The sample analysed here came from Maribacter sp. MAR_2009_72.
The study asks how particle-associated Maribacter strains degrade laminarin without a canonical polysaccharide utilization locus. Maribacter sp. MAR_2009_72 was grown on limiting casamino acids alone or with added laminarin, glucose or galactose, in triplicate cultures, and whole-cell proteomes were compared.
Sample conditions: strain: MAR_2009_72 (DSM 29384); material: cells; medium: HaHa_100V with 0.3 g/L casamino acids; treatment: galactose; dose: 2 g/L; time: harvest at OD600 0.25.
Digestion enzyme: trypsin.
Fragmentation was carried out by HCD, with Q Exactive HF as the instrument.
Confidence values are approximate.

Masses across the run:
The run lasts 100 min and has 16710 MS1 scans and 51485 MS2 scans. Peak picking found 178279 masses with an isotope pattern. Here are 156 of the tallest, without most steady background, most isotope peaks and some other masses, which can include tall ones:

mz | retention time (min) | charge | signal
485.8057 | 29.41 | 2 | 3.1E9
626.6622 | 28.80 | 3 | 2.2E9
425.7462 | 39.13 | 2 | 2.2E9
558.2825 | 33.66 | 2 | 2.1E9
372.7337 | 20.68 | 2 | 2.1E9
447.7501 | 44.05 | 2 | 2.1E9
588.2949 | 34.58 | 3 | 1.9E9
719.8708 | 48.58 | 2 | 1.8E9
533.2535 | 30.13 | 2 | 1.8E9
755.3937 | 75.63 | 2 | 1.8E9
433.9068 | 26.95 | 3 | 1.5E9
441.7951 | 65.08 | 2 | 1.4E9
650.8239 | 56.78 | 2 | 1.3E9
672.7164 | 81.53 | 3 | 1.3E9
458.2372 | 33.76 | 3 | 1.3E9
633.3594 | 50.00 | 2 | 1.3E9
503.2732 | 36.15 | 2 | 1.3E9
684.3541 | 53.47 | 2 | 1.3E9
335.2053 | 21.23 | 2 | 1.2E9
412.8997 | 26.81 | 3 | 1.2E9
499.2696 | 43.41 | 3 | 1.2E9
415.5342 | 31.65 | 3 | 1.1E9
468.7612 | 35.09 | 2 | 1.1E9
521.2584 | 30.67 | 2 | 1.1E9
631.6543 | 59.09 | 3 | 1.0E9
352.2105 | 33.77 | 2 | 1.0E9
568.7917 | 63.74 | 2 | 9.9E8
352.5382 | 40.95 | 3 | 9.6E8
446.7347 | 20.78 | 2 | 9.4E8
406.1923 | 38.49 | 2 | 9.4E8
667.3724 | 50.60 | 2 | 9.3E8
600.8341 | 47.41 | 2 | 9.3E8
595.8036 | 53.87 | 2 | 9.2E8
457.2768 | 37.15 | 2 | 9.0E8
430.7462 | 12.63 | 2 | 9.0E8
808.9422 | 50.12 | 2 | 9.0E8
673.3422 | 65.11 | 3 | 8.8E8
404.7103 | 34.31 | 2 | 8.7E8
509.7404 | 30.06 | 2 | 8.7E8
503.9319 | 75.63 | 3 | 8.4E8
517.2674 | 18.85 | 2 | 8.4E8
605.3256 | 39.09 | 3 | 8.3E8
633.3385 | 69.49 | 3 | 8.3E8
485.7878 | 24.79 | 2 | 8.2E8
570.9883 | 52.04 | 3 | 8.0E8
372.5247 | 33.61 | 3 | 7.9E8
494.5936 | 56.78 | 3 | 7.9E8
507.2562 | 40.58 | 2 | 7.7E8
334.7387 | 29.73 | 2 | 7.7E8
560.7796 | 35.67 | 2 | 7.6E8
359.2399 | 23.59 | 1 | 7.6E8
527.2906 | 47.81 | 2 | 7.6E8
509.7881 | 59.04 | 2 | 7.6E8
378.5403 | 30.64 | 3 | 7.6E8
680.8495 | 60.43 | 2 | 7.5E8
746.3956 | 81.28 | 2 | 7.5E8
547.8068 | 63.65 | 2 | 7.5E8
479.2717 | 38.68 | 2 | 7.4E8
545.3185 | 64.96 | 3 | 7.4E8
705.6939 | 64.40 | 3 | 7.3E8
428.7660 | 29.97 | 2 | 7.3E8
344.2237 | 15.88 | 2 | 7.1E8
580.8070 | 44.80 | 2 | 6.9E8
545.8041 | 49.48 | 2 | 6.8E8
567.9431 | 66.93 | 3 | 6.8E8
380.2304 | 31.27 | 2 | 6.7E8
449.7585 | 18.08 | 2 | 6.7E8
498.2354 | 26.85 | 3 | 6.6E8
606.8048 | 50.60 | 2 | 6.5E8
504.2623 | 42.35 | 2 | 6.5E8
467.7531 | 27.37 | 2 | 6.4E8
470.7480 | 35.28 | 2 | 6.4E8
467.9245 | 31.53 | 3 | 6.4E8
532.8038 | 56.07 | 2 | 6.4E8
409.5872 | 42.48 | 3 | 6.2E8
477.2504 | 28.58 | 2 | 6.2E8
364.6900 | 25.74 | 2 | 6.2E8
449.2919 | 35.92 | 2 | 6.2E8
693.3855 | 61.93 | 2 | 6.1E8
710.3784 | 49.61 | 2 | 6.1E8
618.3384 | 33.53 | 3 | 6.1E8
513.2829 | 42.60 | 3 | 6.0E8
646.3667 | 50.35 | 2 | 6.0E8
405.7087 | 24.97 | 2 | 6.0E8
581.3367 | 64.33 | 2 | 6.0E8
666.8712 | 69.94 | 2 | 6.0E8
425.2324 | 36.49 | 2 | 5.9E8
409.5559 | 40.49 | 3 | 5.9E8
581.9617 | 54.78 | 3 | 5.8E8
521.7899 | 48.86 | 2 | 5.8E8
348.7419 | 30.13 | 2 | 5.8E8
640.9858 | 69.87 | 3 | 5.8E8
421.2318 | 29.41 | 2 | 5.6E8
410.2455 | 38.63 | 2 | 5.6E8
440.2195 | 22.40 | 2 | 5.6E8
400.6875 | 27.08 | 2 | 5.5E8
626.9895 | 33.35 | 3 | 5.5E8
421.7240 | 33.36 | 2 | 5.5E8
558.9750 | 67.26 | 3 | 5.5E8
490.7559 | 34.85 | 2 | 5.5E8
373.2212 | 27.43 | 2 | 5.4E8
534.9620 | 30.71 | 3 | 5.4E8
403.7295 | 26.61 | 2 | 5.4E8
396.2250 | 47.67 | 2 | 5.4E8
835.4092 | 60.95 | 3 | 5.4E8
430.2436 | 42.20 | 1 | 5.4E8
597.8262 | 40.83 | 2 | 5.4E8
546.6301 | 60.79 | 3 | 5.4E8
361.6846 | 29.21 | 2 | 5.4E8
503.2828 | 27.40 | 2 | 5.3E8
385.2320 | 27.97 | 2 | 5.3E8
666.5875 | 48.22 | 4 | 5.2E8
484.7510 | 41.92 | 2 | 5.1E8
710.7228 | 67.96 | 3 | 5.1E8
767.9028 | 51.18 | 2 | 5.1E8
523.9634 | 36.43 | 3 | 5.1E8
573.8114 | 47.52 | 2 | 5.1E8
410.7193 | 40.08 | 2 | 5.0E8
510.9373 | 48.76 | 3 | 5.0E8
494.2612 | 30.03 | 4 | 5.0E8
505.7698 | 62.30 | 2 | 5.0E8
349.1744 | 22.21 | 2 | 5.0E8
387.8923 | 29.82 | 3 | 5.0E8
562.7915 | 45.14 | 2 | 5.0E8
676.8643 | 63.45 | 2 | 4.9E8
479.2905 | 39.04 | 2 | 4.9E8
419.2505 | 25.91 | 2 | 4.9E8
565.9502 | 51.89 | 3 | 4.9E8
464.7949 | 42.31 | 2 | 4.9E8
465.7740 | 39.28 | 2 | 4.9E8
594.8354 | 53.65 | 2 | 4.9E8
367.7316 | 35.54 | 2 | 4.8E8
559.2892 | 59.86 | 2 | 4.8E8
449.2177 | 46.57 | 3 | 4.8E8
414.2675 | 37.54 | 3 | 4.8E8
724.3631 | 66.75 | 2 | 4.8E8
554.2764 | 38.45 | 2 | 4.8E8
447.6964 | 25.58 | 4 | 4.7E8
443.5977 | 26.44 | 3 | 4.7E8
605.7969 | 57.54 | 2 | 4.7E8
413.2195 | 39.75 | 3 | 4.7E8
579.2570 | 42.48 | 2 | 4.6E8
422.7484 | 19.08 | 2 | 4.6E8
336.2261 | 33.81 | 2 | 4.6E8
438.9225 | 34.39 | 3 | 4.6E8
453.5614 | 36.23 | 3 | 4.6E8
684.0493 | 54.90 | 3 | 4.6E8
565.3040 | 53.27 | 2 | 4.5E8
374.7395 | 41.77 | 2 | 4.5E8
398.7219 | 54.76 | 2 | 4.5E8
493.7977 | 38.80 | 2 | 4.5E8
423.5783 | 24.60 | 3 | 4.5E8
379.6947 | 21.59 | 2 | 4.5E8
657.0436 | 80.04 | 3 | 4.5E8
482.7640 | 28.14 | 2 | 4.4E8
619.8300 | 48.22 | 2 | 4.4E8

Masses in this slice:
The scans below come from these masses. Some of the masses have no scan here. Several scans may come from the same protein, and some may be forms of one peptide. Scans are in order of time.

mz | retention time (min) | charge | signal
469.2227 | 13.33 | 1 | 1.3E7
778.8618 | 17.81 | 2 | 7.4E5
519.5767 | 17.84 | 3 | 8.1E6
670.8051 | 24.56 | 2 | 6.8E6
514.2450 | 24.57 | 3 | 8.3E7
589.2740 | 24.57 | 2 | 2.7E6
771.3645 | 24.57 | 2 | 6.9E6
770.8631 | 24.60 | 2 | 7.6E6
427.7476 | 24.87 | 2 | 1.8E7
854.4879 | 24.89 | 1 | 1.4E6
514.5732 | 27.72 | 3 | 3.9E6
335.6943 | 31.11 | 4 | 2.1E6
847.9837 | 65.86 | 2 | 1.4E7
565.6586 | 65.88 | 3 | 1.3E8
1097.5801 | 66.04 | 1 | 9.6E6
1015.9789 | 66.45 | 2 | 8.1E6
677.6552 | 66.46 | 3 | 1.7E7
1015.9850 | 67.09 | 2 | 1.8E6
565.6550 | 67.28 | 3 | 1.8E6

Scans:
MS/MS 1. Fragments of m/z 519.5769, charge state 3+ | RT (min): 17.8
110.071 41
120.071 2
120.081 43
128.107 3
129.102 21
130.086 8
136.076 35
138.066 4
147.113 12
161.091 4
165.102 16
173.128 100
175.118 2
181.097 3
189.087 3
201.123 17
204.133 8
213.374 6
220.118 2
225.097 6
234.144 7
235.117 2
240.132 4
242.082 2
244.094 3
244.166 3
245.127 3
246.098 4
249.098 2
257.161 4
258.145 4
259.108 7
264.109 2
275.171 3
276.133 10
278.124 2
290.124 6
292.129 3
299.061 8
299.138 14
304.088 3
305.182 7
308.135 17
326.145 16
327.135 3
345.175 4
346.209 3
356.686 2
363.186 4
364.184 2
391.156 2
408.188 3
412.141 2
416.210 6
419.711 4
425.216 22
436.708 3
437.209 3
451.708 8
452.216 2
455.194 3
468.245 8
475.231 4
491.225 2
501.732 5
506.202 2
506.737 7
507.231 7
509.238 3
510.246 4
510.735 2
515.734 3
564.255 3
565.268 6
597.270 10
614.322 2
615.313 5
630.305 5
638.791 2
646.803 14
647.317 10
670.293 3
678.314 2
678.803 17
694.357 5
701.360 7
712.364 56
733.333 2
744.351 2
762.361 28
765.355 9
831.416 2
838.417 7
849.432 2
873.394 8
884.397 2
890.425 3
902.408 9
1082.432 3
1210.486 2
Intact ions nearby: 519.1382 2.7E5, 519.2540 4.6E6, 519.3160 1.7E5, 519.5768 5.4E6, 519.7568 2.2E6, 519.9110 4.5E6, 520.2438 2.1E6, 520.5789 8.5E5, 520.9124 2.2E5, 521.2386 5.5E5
Leading candidate: SLYYQHSM[+15.9949]NAAQK (confident)
Assignments: immonium H 110.071, y1-H2O 129.102, y1-NH3 130.086, immonium Y 136.076, y1 147.113, a2 173.128, b2 201.123, y2-H2O 257.161, y2-NH3 258.145, y2 275.171, y3 346.209, b3 364.184, y8-CH4SO 2+ 419.711, y8 2+ 451.708, internal-YYQ 455.194, y9-H2O 2+ 506.737, y9-NH3 2+ 507.231, b4-H2O 509.238, y9 2+ 515.734, y10-CH4SO 2+ 565.268, y10 2+ 597.270, y6-CH4SO 614.322, y11-CH4SO 2+ 646.803, y11-NH3 2+ 670.293, y6 678.314, y11 2+ 678.803, y7-CH4SO 701.360, y7 765.355, y8-CH4SO 838.417, y8-H2O 884.397, y8 902.408

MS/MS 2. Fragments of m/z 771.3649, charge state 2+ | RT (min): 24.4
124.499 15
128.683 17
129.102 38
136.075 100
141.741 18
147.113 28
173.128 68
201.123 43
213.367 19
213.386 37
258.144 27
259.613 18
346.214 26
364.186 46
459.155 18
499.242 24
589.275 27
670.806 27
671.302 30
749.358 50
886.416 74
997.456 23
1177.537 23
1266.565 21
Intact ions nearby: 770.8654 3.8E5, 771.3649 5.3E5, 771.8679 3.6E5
Leading candidate: SLYYQHSMNAAQK with an M+1 precursor (confident)
Assignments: y1-H2O 129.102, immonium Y 136.075, y1 147.113, a2 173.128, b2 201.123, y2-NH3 258.144, y3 346.214, b3 364.186, y10 2+ 589.275, y11 2+ 670.806, y11 2+ isotope 671.302, y7 749.358, y8 886.416, y9-NH3 997.456, y10 1177.537, b11 1266.565

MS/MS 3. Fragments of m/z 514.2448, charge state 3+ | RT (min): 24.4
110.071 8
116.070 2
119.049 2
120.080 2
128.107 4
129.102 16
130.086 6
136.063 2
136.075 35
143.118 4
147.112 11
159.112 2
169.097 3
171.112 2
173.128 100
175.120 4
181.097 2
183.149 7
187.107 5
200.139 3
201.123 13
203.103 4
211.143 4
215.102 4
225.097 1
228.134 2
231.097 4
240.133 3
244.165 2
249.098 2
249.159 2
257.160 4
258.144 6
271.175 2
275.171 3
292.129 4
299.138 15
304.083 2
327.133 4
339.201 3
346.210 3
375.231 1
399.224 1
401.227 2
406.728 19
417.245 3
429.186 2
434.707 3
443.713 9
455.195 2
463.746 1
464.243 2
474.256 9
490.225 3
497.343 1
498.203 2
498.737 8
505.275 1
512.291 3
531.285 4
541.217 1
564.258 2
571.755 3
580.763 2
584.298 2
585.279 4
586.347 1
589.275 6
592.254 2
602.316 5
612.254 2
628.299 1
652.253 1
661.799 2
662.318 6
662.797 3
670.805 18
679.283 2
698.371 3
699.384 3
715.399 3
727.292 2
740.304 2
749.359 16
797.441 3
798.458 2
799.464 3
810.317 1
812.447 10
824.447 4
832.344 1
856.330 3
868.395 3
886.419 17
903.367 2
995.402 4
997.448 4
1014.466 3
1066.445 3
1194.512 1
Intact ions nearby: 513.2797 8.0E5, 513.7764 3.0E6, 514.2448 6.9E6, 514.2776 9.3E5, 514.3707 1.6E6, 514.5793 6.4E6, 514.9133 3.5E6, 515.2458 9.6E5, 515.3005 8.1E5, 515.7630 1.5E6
Against scan 1, the neutral mass is about 16.00 Da lighter. Shared peaks include that scan's b2, y1, y2 and y3. Moved by the same mass, divided by the ion's charge: that scan's y7 to 749.359, y8 to 886.419, y8 2+ to 443.713, y10 2+ to 589.275, y11 2+ to 670.805.
Leading candidate: SLYYQHSMNAAQK (confident)
Assignments: immonium H 110.071, y1-H2O 129.102, y1-NH3 130.086, immonium Y 136.075, y1 147.112, a2 173.128, b2 201.123, internal-HS 225.097, y2-H2O 257.160, y2-NH3 258.144, y2 275.171, internal-YQ 292.129, internal-YY-CO 299.138, internal-YY 327.133, y3 346.210, y4 417.245, internal-YQH 429.186, y8-H2O 2+ 434.707, y8 2+ 443.713, internal-YYQ 455.195, y9-H2O 2+ 498.737, y5 531.285, y10-NH3 2+ 580.763, y10 2+ 589.275, internal-YYQH 592.254, y11-H2O 2+ 661.799, y11 2+ 670.805, y7 749.359, y8 886.419, y9-NH3 997.448

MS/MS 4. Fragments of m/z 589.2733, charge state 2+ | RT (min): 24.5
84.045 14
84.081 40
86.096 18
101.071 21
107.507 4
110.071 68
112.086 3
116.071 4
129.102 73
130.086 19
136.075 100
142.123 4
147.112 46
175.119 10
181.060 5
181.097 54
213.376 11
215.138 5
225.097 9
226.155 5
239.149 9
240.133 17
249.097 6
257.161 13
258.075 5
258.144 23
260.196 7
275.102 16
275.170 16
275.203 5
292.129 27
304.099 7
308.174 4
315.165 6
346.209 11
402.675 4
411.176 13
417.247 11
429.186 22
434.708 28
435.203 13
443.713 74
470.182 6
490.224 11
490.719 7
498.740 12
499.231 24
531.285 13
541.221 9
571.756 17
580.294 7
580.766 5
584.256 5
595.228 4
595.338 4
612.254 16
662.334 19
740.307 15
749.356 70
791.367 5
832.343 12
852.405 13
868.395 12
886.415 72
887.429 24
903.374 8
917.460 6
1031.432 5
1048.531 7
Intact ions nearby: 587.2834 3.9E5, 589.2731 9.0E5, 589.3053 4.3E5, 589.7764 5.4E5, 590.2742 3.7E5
Compared with scan 3, this peptide measures about 363.18 Da lighter. The two peak together, so the shorter may have broken off the longer in the ion source. The peaks in common include that scan's y1, y2, y3, y4, y5, y7, y8 and y8 2+.
Leading candidate: YQHSMNAAQK (confident)
Assignments: immonium Q-NH3 84.045, immonium K-NH3 84.081, immonium Q 101.071, immonium H 110.071, y1-H2O 129.102, y1-NH3 130.086, immonium Y 136.075, y1 147.112, internal-HS 225.097, y2-H2O 257.161, y2-NH3 258.144, b2-NH3 275.102, y2 275.170, b2 292.129, y3 346.209, b3-H2O 411.176, y4 417.247, b3 429.186, y8-H2O 2+ 434.708, y8-NH3 2+ 435.203, y8 2+ 443.713, internal-HSMN 470.182, y9-H2O 2+ 498.740, y9-NH3 2+ 499.231, y5 531.285, p-NH3 2+ 580.766, y6 662.334, y7 749.356, b7 832.343, y8-H2O 868.395, y8 886.415, b8 903.374, b9 1031.432

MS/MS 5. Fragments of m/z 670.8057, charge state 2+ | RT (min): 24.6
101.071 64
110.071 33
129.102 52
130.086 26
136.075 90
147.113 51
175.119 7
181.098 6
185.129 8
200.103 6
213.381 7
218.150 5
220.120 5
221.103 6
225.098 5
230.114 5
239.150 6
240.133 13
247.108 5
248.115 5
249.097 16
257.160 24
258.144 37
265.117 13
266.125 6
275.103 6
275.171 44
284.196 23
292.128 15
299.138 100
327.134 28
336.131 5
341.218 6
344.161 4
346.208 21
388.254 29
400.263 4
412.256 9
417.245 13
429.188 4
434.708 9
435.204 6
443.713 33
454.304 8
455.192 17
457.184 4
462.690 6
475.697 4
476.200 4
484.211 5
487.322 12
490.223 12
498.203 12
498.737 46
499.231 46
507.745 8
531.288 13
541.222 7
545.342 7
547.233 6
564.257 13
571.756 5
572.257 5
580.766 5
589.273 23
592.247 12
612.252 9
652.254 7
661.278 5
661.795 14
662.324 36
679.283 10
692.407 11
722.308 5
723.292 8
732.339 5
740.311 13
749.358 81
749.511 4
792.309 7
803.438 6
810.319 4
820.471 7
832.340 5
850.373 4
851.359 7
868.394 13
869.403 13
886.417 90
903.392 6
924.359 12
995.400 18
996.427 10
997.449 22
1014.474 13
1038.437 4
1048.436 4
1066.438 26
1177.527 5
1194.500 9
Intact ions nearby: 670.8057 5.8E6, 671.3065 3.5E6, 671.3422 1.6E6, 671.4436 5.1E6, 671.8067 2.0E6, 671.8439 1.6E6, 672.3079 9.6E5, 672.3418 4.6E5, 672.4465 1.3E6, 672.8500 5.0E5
Against scan 4, this peptide measures about 163.06 Da heavier. The two peak together, so the shorter may have broken off the longer in the ion source. Recurring here: scan 4's y2, y3, y4, y5, y6, y7, y8 and y8 2+. Moved by the same mass: scan 4's b2 to 455.192 (b3 here), b3 to 592.247 (b4 here), b7 to 995.400 (b8 here), b8 to 1066.438 (b9 here), b9 to 1194.500 (b10 here).
Leading candidate: YYQHSMNAAQK (confident)
Assignments: immonium Q 101.071, immonium H 110.071, y1-H2O 129.102, y1-NH3 130.086, immonium Y 136.075, y1 147.113, internal-AQ 200.103, internal-HS 225.098, y2-H2O 257.160, y2-NH3 258.144, internal-QH 266.125, y2 275.171, internal-YQ 292.128, a2 299.138, b2 327.134, y3 346.208, y4 417.245, internal-YQH 429.188, y8-H2O 2+ 434.708, y8-NH3 2+ 435.204, y8 2+ 443.713, b3 455.192, b7 2+ 462.690, b8 2+ 498.203, y9-H2O 2+ 498.737, y9-NH3 2+ 499.231, y9 2+ 507.745, y5 531.288, a4 564.257, y10-NH3 2+ 580.766, y10 2+ 589.273, b4 592.247, b5-H2O 661.278, p-H2O 2+ 661.795, y6 662.324, b5 679.283, y7-NH3 732.339, y7 749.358, b6-H2O 792.309, b6 810.319, y8 886.417, b7 924.359, b8 995.400, y9-NH3 997.449, y9 1014.474, a9 1038.437, b9-H2O 1048.436, b9 1066.438, y10 1177.527, b10 1194.500

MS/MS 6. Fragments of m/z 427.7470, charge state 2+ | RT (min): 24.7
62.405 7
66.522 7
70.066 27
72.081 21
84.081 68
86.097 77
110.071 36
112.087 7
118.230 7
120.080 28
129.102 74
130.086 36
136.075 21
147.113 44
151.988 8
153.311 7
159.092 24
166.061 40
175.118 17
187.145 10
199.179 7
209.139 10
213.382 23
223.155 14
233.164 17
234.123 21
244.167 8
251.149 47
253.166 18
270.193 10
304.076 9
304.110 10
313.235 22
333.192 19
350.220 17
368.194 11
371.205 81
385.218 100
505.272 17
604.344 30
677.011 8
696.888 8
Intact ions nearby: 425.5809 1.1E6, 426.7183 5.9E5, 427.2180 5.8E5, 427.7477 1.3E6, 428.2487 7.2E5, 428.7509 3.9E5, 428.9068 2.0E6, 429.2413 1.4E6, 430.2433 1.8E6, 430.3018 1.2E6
Leading candidate: IHVTAWK (confident)
Assignments: immonium V 72.081, immonium K-NH3 84.081, immonium L/I 86.097, immonium H 110.071, y1-H2O 129.102, y1-NH3 130.086, y1 147.113, immonium W 159.092, a2 223.155, b2 251.149, y2 333.192, b3 350.220, y6 2+ 371.205, y4 505.272, y5 604.344

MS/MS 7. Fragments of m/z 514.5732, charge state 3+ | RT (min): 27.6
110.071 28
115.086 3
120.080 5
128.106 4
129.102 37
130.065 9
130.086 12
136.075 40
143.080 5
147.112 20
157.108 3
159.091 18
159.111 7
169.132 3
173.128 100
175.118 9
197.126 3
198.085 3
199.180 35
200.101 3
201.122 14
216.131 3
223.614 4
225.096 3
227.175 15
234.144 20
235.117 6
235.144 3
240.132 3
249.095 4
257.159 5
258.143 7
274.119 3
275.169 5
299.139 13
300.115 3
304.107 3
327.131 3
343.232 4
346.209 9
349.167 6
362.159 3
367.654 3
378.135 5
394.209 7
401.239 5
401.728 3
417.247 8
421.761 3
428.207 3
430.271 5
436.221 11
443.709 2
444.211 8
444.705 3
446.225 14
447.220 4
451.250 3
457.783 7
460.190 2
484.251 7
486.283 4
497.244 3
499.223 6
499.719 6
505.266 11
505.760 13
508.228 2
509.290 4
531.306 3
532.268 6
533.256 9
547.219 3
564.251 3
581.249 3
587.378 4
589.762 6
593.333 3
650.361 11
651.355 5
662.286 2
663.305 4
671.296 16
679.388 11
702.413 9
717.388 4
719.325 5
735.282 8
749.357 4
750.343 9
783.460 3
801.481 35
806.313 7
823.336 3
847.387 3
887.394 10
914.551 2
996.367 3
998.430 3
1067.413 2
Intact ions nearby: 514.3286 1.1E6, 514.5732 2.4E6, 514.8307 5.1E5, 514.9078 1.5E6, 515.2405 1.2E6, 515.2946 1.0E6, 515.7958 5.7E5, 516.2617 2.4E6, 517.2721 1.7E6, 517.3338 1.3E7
Compared with scan 3, the neutral mass is about 0.99 Da heavier. The peaks in common include that scan's b2, y1, y2, y3 and y4. Shifted by that mass, divided by the ion's charge: scan 3's y5 to 532.268, y7 to 750.343, y8 to 887.394, y8 2+ to 444.211, y10 2+ to 589.762.
Leading candidate: SLYYQHSMN[+0.9840]AAQK (confident)
Assignments: immonium H 110.071, y1-H2O 129.102, y1-NH3 130.086, immonium Y 136.075, y1 147.112, a2 173.128, b2 201.122, y2-H2O 257.159, y2-NH3 258.143, y2 275.169, y3 346.209, y4 417.247, y8 2+ 444.211, y9-H2O 2+ 499.223, y9-NH3 2+ 499.719, y9 2+ 508.228, y5 532.268, y10-NH3 2+ 581.249, y10 2+ 589.762, y11-H2O 2+ 662.286, y6 663.305, y11 2+ 671.296, y12-NH3 2+ 719.325, y7 750.343, y8 887.394, y9-NH3 998.430

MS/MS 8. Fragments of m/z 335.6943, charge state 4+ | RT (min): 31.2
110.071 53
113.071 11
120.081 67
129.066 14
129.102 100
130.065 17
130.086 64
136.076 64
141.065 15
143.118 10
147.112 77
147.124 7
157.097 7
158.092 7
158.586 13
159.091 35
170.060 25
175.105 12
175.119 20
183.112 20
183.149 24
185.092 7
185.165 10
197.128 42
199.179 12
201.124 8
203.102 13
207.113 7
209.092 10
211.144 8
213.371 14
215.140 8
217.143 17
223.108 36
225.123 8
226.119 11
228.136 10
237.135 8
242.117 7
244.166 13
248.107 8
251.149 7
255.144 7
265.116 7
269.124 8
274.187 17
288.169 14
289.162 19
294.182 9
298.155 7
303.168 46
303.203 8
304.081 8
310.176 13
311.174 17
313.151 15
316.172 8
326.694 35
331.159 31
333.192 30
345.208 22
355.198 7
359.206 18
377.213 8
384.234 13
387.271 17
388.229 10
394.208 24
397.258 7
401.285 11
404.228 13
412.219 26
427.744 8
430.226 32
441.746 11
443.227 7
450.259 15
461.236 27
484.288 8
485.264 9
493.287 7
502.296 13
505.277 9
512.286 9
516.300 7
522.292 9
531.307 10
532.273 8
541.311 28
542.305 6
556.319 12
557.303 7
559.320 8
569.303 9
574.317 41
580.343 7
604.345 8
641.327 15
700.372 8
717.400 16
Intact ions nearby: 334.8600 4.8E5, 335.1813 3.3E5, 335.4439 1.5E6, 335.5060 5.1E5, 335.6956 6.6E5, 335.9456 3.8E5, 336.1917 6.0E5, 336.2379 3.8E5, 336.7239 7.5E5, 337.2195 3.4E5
Leading candidate: EINKIHVTAWK with an M+1 precursor (confident)
Assignments: immonium H 110.071, y1-H2O 129.102, y1-NH3 130.086, y1 147.112, y2-NH3 2+ 158.586, immonium W 159.091, a2 215.140, b2-H2O 225.123, y2 333.192, b6-H2O 2+ 359.206, y3 404.228, y7 2+ 427.744, b4 485.264, internal-NKIH 493.287, y4 505.277, b5-H2O 580.343, y5 604.345, b6-H2O 717.400

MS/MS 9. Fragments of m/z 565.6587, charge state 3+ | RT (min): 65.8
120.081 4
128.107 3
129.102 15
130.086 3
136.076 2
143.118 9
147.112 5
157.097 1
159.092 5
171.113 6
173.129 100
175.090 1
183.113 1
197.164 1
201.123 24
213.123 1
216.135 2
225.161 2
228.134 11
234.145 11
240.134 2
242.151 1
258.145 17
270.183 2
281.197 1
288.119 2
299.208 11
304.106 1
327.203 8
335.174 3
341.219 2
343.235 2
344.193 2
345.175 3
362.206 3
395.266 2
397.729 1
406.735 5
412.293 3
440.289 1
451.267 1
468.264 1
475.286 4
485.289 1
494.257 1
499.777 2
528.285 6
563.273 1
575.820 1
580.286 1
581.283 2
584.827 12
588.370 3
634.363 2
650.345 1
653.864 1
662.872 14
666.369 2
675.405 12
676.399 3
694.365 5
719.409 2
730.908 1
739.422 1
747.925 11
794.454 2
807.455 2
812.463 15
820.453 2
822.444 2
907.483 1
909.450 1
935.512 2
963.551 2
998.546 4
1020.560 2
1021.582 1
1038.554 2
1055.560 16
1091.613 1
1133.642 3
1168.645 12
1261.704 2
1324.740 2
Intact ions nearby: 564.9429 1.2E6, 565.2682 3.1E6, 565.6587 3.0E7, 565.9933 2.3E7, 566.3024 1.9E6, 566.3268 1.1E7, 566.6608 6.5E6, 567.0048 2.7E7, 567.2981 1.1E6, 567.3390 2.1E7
Leading candidate: SLGLGVLGWHSLLQSK (confident)
Assignments: y1-H2O 129.102, y1-NH3 130.086, internal-LG-CO 143.118, y1 147.112, internal-GV 157.097, immonium W 159.092, internal-LG 171.113, a2 173.129, b2-H2O 183.113, b2 201.123, y2-H2O 216.135, internal-GLG 228.134, y2 234.145, b3-H2O 240.134, internal-LQ 242.151, b3 258.145, internal-LGV 270.183, internal-GLGV 327.203, internal-LGLG 341.219, y3-H2O 344.193, y3-NH3 345.175, y3 362.206, y7-H2O 2+ 397.729, y7 2+ 406.735, internal-HSLL 451.267, y4 475.286, y8 2+ 499.777, y9 2+ 528.285, y10-H2O 2+ 575.820, y10 2+ 584.827, y5 588.370, y11 2+ 634.363, y12-H2O 2+ 653.864, y12 2+ 662.872, y6 675.405, y13 2+ 719.409, y14 2+ 747.925, y7-H2O 794.454, y7 812.463, y8 998.546, b10 1020.560, y9 1055.560, y10 1168.645, y12 1324.740

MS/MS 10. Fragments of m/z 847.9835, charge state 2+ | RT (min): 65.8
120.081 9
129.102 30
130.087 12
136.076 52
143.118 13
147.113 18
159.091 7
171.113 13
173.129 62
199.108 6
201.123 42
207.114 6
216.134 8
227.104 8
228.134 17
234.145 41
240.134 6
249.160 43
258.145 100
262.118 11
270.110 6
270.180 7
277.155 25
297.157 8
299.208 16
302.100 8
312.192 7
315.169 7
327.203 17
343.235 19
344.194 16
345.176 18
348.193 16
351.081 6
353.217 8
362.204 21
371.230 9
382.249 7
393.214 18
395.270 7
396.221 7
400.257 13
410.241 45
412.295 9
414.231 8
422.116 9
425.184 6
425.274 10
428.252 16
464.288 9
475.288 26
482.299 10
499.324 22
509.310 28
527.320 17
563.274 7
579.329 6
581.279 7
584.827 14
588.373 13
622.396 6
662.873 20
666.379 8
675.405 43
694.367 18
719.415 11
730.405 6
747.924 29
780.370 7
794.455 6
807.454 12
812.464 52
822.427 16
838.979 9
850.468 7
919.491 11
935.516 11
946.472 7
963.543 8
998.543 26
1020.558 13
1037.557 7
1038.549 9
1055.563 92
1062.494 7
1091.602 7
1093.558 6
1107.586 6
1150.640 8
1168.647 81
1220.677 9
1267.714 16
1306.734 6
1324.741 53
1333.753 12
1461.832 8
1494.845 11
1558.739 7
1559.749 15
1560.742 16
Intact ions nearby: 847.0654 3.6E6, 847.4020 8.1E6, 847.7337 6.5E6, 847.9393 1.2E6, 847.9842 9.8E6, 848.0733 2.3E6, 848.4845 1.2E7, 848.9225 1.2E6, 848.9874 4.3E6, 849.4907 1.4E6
Same neutral mass as scan 9, in a different charge state and at about the same time. Shared peaks include that scan's y8, y9, y10, y10 2+, y12, y12 2+, y13 2+ and y14 2+.
Leading candidate: SLGLGVLGWHSLLQSK (confident)
Assignments: y1-H2O 129.102, y1-NH3 130.087, internal-LG-CO 143.118, y1 147.113, immonium W 159.091, internal-LG 171.113, a2 173.129, b2 201.123, y2-H2O 216.134, internal-GLG 228.134, y2 234.145, b3-H2O 240.134, b3 258.145, internal-LGV 270.180, internal-GLGV 327.203, a4 343.235, y3-H2O 344.194, y3-NH3 345.176, b4-H2O 353.217, y3 362.204, b4 371.230, a5 400.257, b5-H2O 410.241, b5 428.252, y4 475.288, a6 499.324, b6-H2O 509.310, b6 527.320, y10 2+ 584.827, y5 588.373, b7-H2O 622.396, y12 2+ 662.873, y6 675.405, y13 2+ 719.415, y14 2+ 747.924, y7-H2O 794.455, y7 812.464, p-H2O 2+ 838.979, y8 998.543, b10 1020.558, y9-H2O 1037.557, y9 1055.563, b11 1107.586, y10-H2O 1150.640, y10 1168.647, b12 1220.677, y11 1267.714, y12-H2O 1306.734, y12 1324.741, b13 1333.753, b14 1461.832, y14 1494.845

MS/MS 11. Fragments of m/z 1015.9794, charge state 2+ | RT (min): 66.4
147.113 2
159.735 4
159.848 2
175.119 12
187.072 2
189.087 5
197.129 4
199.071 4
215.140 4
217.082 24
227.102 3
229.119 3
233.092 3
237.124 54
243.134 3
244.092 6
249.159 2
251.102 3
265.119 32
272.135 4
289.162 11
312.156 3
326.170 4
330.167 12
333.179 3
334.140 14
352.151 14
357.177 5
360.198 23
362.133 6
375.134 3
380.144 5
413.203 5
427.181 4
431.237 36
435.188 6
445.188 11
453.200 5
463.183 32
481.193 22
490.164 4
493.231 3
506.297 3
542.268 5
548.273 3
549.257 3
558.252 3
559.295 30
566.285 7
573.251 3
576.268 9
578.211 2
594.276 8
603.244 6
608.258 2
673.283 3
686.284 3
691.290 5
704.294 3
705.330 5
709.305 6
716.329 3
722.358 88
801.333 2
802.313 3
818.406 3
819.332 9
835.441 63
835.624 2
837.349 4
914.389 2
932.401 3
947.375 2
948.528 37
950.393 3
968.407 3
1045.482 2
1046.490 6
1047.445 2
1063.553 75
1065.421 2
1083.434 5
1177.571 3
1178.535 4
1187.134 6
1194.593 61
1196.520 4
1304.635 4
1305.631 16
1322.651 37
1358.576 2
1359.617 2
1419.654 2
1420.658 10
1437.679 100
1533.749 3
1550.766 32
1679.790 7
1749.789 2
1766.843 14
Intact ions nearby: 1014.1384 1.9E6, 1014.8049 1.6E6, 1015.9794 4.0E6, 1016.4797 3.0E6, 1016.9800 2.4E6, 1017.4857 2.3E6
Leading candidate: TYSEIDQMDIIYQAANR (confident)
Assignments: y1 175.119, internal-SE-CO 189.087, internal-SE-H2O 199.071, internal-EI-CO 215.140, internal-SE 217.082, internal-ID 229.119, internal-YS-H2O 233.092, a2 237.124, internal-EI 243.134, internal-DQ 244.092, internal-YS 251.102, b2 265.119, y2-NH3 272.135, y2 289.162, internal-SEI-H2O 312.156, internal-SEI 330.167, b3-H2O 334.140, b3 352.151, internal-IDQ 357.177, y3 360.198, internal-YSE-H2O 362.133, internal-DQM 375.134, internal-YSE 380.144, y4 431.237, a4 453.200, b4-H2O 463.183, b4 481.193, internal-DQMD 490.164, internal-YSEI 493.231, y5-NH3 542.268, y5 559.295, a5 566.285, b5-H2O 576.268, b5 594.276, b6-H2O 691.290, y6-NH3 705.330, b6 709.305, y6 722.358, y7 835.441, y8 948.528, b8-H2O 950.393, b8 968.407, y9 1063.553, b9-H2O 1065.421, b9 1083.434, y10-NH3 1177.571, y10 1194.593, b10 1196.520, y11-H2O 1304.635, y11-NH3 1305.631, y11 1322.651, y12-NH3 1420.658, y12 1437.679, y13-NH3 1533.749, y13 1550.766, y15 1766.843

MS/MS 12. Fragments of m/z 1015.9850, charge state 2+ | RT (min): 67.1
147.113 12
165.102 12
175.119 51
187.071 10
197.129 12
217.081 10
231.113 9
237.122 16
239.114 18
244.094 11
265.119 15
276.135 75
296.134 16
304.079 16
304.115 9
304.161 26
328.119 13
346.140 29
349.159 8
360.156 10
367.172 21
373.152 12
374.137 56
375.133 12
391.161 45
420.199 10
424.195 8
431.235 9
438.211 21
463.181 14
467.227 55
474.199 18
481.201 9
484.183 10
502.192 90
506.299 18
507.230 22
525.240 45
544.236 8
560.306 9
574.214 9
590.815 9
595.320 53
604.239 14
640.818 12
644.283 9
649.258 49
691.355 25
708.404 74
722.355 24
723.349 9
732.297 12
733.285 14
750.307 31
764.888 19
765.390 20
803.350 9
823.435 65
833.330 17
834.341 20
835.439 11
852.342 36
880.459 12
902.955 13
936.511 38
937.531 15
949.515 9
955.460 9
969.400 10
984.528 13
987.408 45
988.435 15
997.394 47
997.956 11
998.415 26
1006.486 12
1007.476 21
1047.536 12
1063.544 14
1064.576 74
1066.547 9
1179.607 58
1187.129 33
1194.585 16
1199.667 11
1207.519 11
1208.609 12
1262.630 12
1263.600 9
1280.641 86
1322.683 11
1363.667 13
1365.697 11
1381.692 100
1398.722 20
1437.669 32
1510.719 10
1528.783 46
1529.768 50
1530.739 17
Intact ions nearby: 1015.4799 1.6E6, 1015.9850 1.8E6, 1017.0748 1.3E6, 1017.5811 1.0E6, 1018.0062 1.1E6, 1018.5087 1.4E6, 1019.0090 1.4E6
Same precursor as scan 11. The peaks in common include scan 11's b4, y1, y4, y6, y7, y9, y10 and y12.
Leading candidate: TYSEIDQMDIIYQAANR (fairly confident)
Assignments: y1 175.119, a2 237.122, b2 265.119, y4 431.235, b4-H2O 463.181, b4 481.201, y6 722.355, y7 835.439, p-NH3 2+ 1007.476, y9 1063.544, y10 1194.585, y12 1437.669

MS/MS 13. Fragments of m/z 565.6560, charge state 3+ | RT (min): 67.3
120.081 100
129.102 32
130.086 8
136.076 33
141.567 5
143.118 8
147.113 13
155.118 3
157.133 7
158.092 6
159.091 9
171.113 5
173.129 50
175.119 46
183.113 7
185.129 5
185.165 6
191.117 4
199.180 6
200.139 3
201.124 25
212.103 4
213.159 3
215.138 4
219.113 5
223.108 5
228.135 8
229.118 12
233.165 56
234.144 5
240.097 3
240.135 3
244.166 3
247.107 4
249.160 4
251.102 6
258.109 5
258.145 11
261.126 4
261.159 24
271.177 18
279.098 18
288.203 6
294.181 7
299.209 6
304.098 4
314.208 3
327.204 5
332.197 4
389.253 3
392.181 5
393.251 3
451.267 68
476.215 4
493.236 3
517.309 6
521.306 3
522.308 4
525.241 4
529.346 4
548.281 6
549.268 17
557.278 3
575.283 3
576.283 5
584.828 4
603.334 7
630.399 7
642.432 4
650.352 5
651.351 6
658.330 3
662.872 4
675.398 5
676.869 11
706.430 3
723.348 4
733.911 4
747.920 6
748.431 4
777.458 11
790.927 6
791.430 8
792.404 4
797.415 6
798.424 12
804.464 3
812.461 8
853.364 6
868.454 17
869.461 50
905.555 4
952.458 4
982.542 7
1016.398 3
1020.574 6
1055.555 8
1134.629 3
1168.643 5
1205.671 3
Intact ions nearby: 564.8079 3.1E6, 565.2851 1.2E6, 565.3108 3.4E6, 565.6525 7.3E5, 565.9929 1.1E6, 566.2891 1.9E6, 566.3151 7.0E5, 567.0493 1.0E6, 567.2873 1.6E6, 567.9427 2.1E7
Same neutral mass as scan 10, in a different charge state. Recurring here: that scan's y2, y6, y7, y9, y10, y10 2+, y12 2+ and y14 2+.
Leading candidate: SLGLGVLGWHSLLQSK (confident)
Assignments: y1-H2O 129.102, y1-NH3 130.086, y1 147.113, immonium W 159.091, a2 173.129, b2-H2O 183.113, b2 201.124, y2 234.144, b3-H2O 240.135, b3 258.145, y10 2+ 584.828, y12 2+ 662.872, y6 675.398, y14 2+ 747.920, y15 2+ 804.464, y7 812.461, b10 1020.574, y9 1055.555, y10 1168.643
Probably co-isolated: FLAFEQVFK [z=2] - b2 261.159, y2 294.181, b3 332.197, y3 393.251, y4 521.306, y5 650.352, y6 797.415, y7 868.454

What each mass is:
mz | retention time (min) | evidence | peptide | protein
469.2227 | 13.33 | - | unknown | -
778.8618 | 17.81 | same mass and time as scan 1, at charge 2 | SLYYQHSM[+15.9949]NAAQK | Ribonucleoside-diphosphate reductase subunit alpha (A0A223V960)
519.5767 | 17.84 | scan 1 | SLYYQHSM[+15.9949]NAAQK | Ribonucleoside-diphosphate reductase subunit alpha (A0A223V960)
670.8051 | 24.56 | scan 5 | YYQHSMNAAQK | Ribonucleoside-diphosphate reductase subunit alpha (A0A223V960)
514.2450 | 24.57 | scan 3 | SLYYQHSMNAAQK | Ribonucleoside-diphosphate reductase subunit alpha (A0A223V960)
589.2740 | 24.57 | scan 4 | YQHSMNAAQK | Ribonucleoside-diphosphate reductase subunit alpha (A0A223V960)
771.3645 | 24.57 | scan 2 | SLYYQHSMNAAQK with an M+1 precursor | Ribonucleoside-diphosphate reductase subunit alpha (A0A223V960)
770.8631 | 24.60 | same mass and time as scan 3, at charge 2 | SLYYQHSMNAAQK | Ribonucleoside-diphosphate reductase subunit alpha (A0A223V960)
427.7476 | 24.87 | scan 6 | IHVTAWK | Ribonucleoside-diphosphate reductase subunit alpha (A0A223V960)
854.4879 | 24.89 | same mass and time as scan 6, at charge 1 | IHVTAWK | Ribonucleoside-diphosphate reductase subunit alpha (A0A223V960)
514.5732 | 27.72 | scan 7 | SLYYQHSMN[+0.9840]AAQK | Ribonucleoside-diphosphate reductase subunit alpha (A0A223V960)
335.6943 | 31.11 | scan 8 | EINKIHVTAWK with an M+1 precursor | Ribonucleoside-diphosphate reductase subunit alpha (A0A223V960)
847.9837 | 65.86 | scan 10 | SLGLGVLGWHSLLQSK | Ribonucleoside-diphosphate reductase subunit alpha (A0A223V960)
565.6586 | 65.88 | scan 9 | SLGLGVLGWHSLLQSK | Ribonucleoside-diphosphate reductase subunit alpha (A0A223V960)
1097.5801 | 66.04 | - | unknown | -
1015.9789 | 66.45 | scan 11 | TYSEIDQMDIIYQAANR | Ribonucleoside-diphosphate reductase subunit alpha (A0A223V960)
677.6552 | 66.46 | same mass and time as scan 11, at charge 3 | TYSEIDQMDIIYQAANR | Ribonucleoside-diphosphate reductase subunit alpha (A0A223V960)
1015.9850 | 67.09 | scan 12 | TYSEIDQMDIIYQAANR | Ribonucleoside-diphosphate reductase subunit alpha (A0A223V960)
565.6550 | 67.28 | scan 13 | SLGLGVLGWHSLLQSK | Ribonucleoside-diphosphate reductase subunit alpha (A0A223V960)

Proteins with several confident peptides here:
- Scans 1, 2, 3, 4, 5, 6, 7, 8, 9, 10, 11, 12 and 13: 7 peptides of Ribonucleoside-diphosphate reductase subunit alpha (CJ263_16465, A0A223V960, Maribacter cobaltidurans). These scans cover residues 373-388, 524-540, 562-572 and 577-589 of its 601 residues.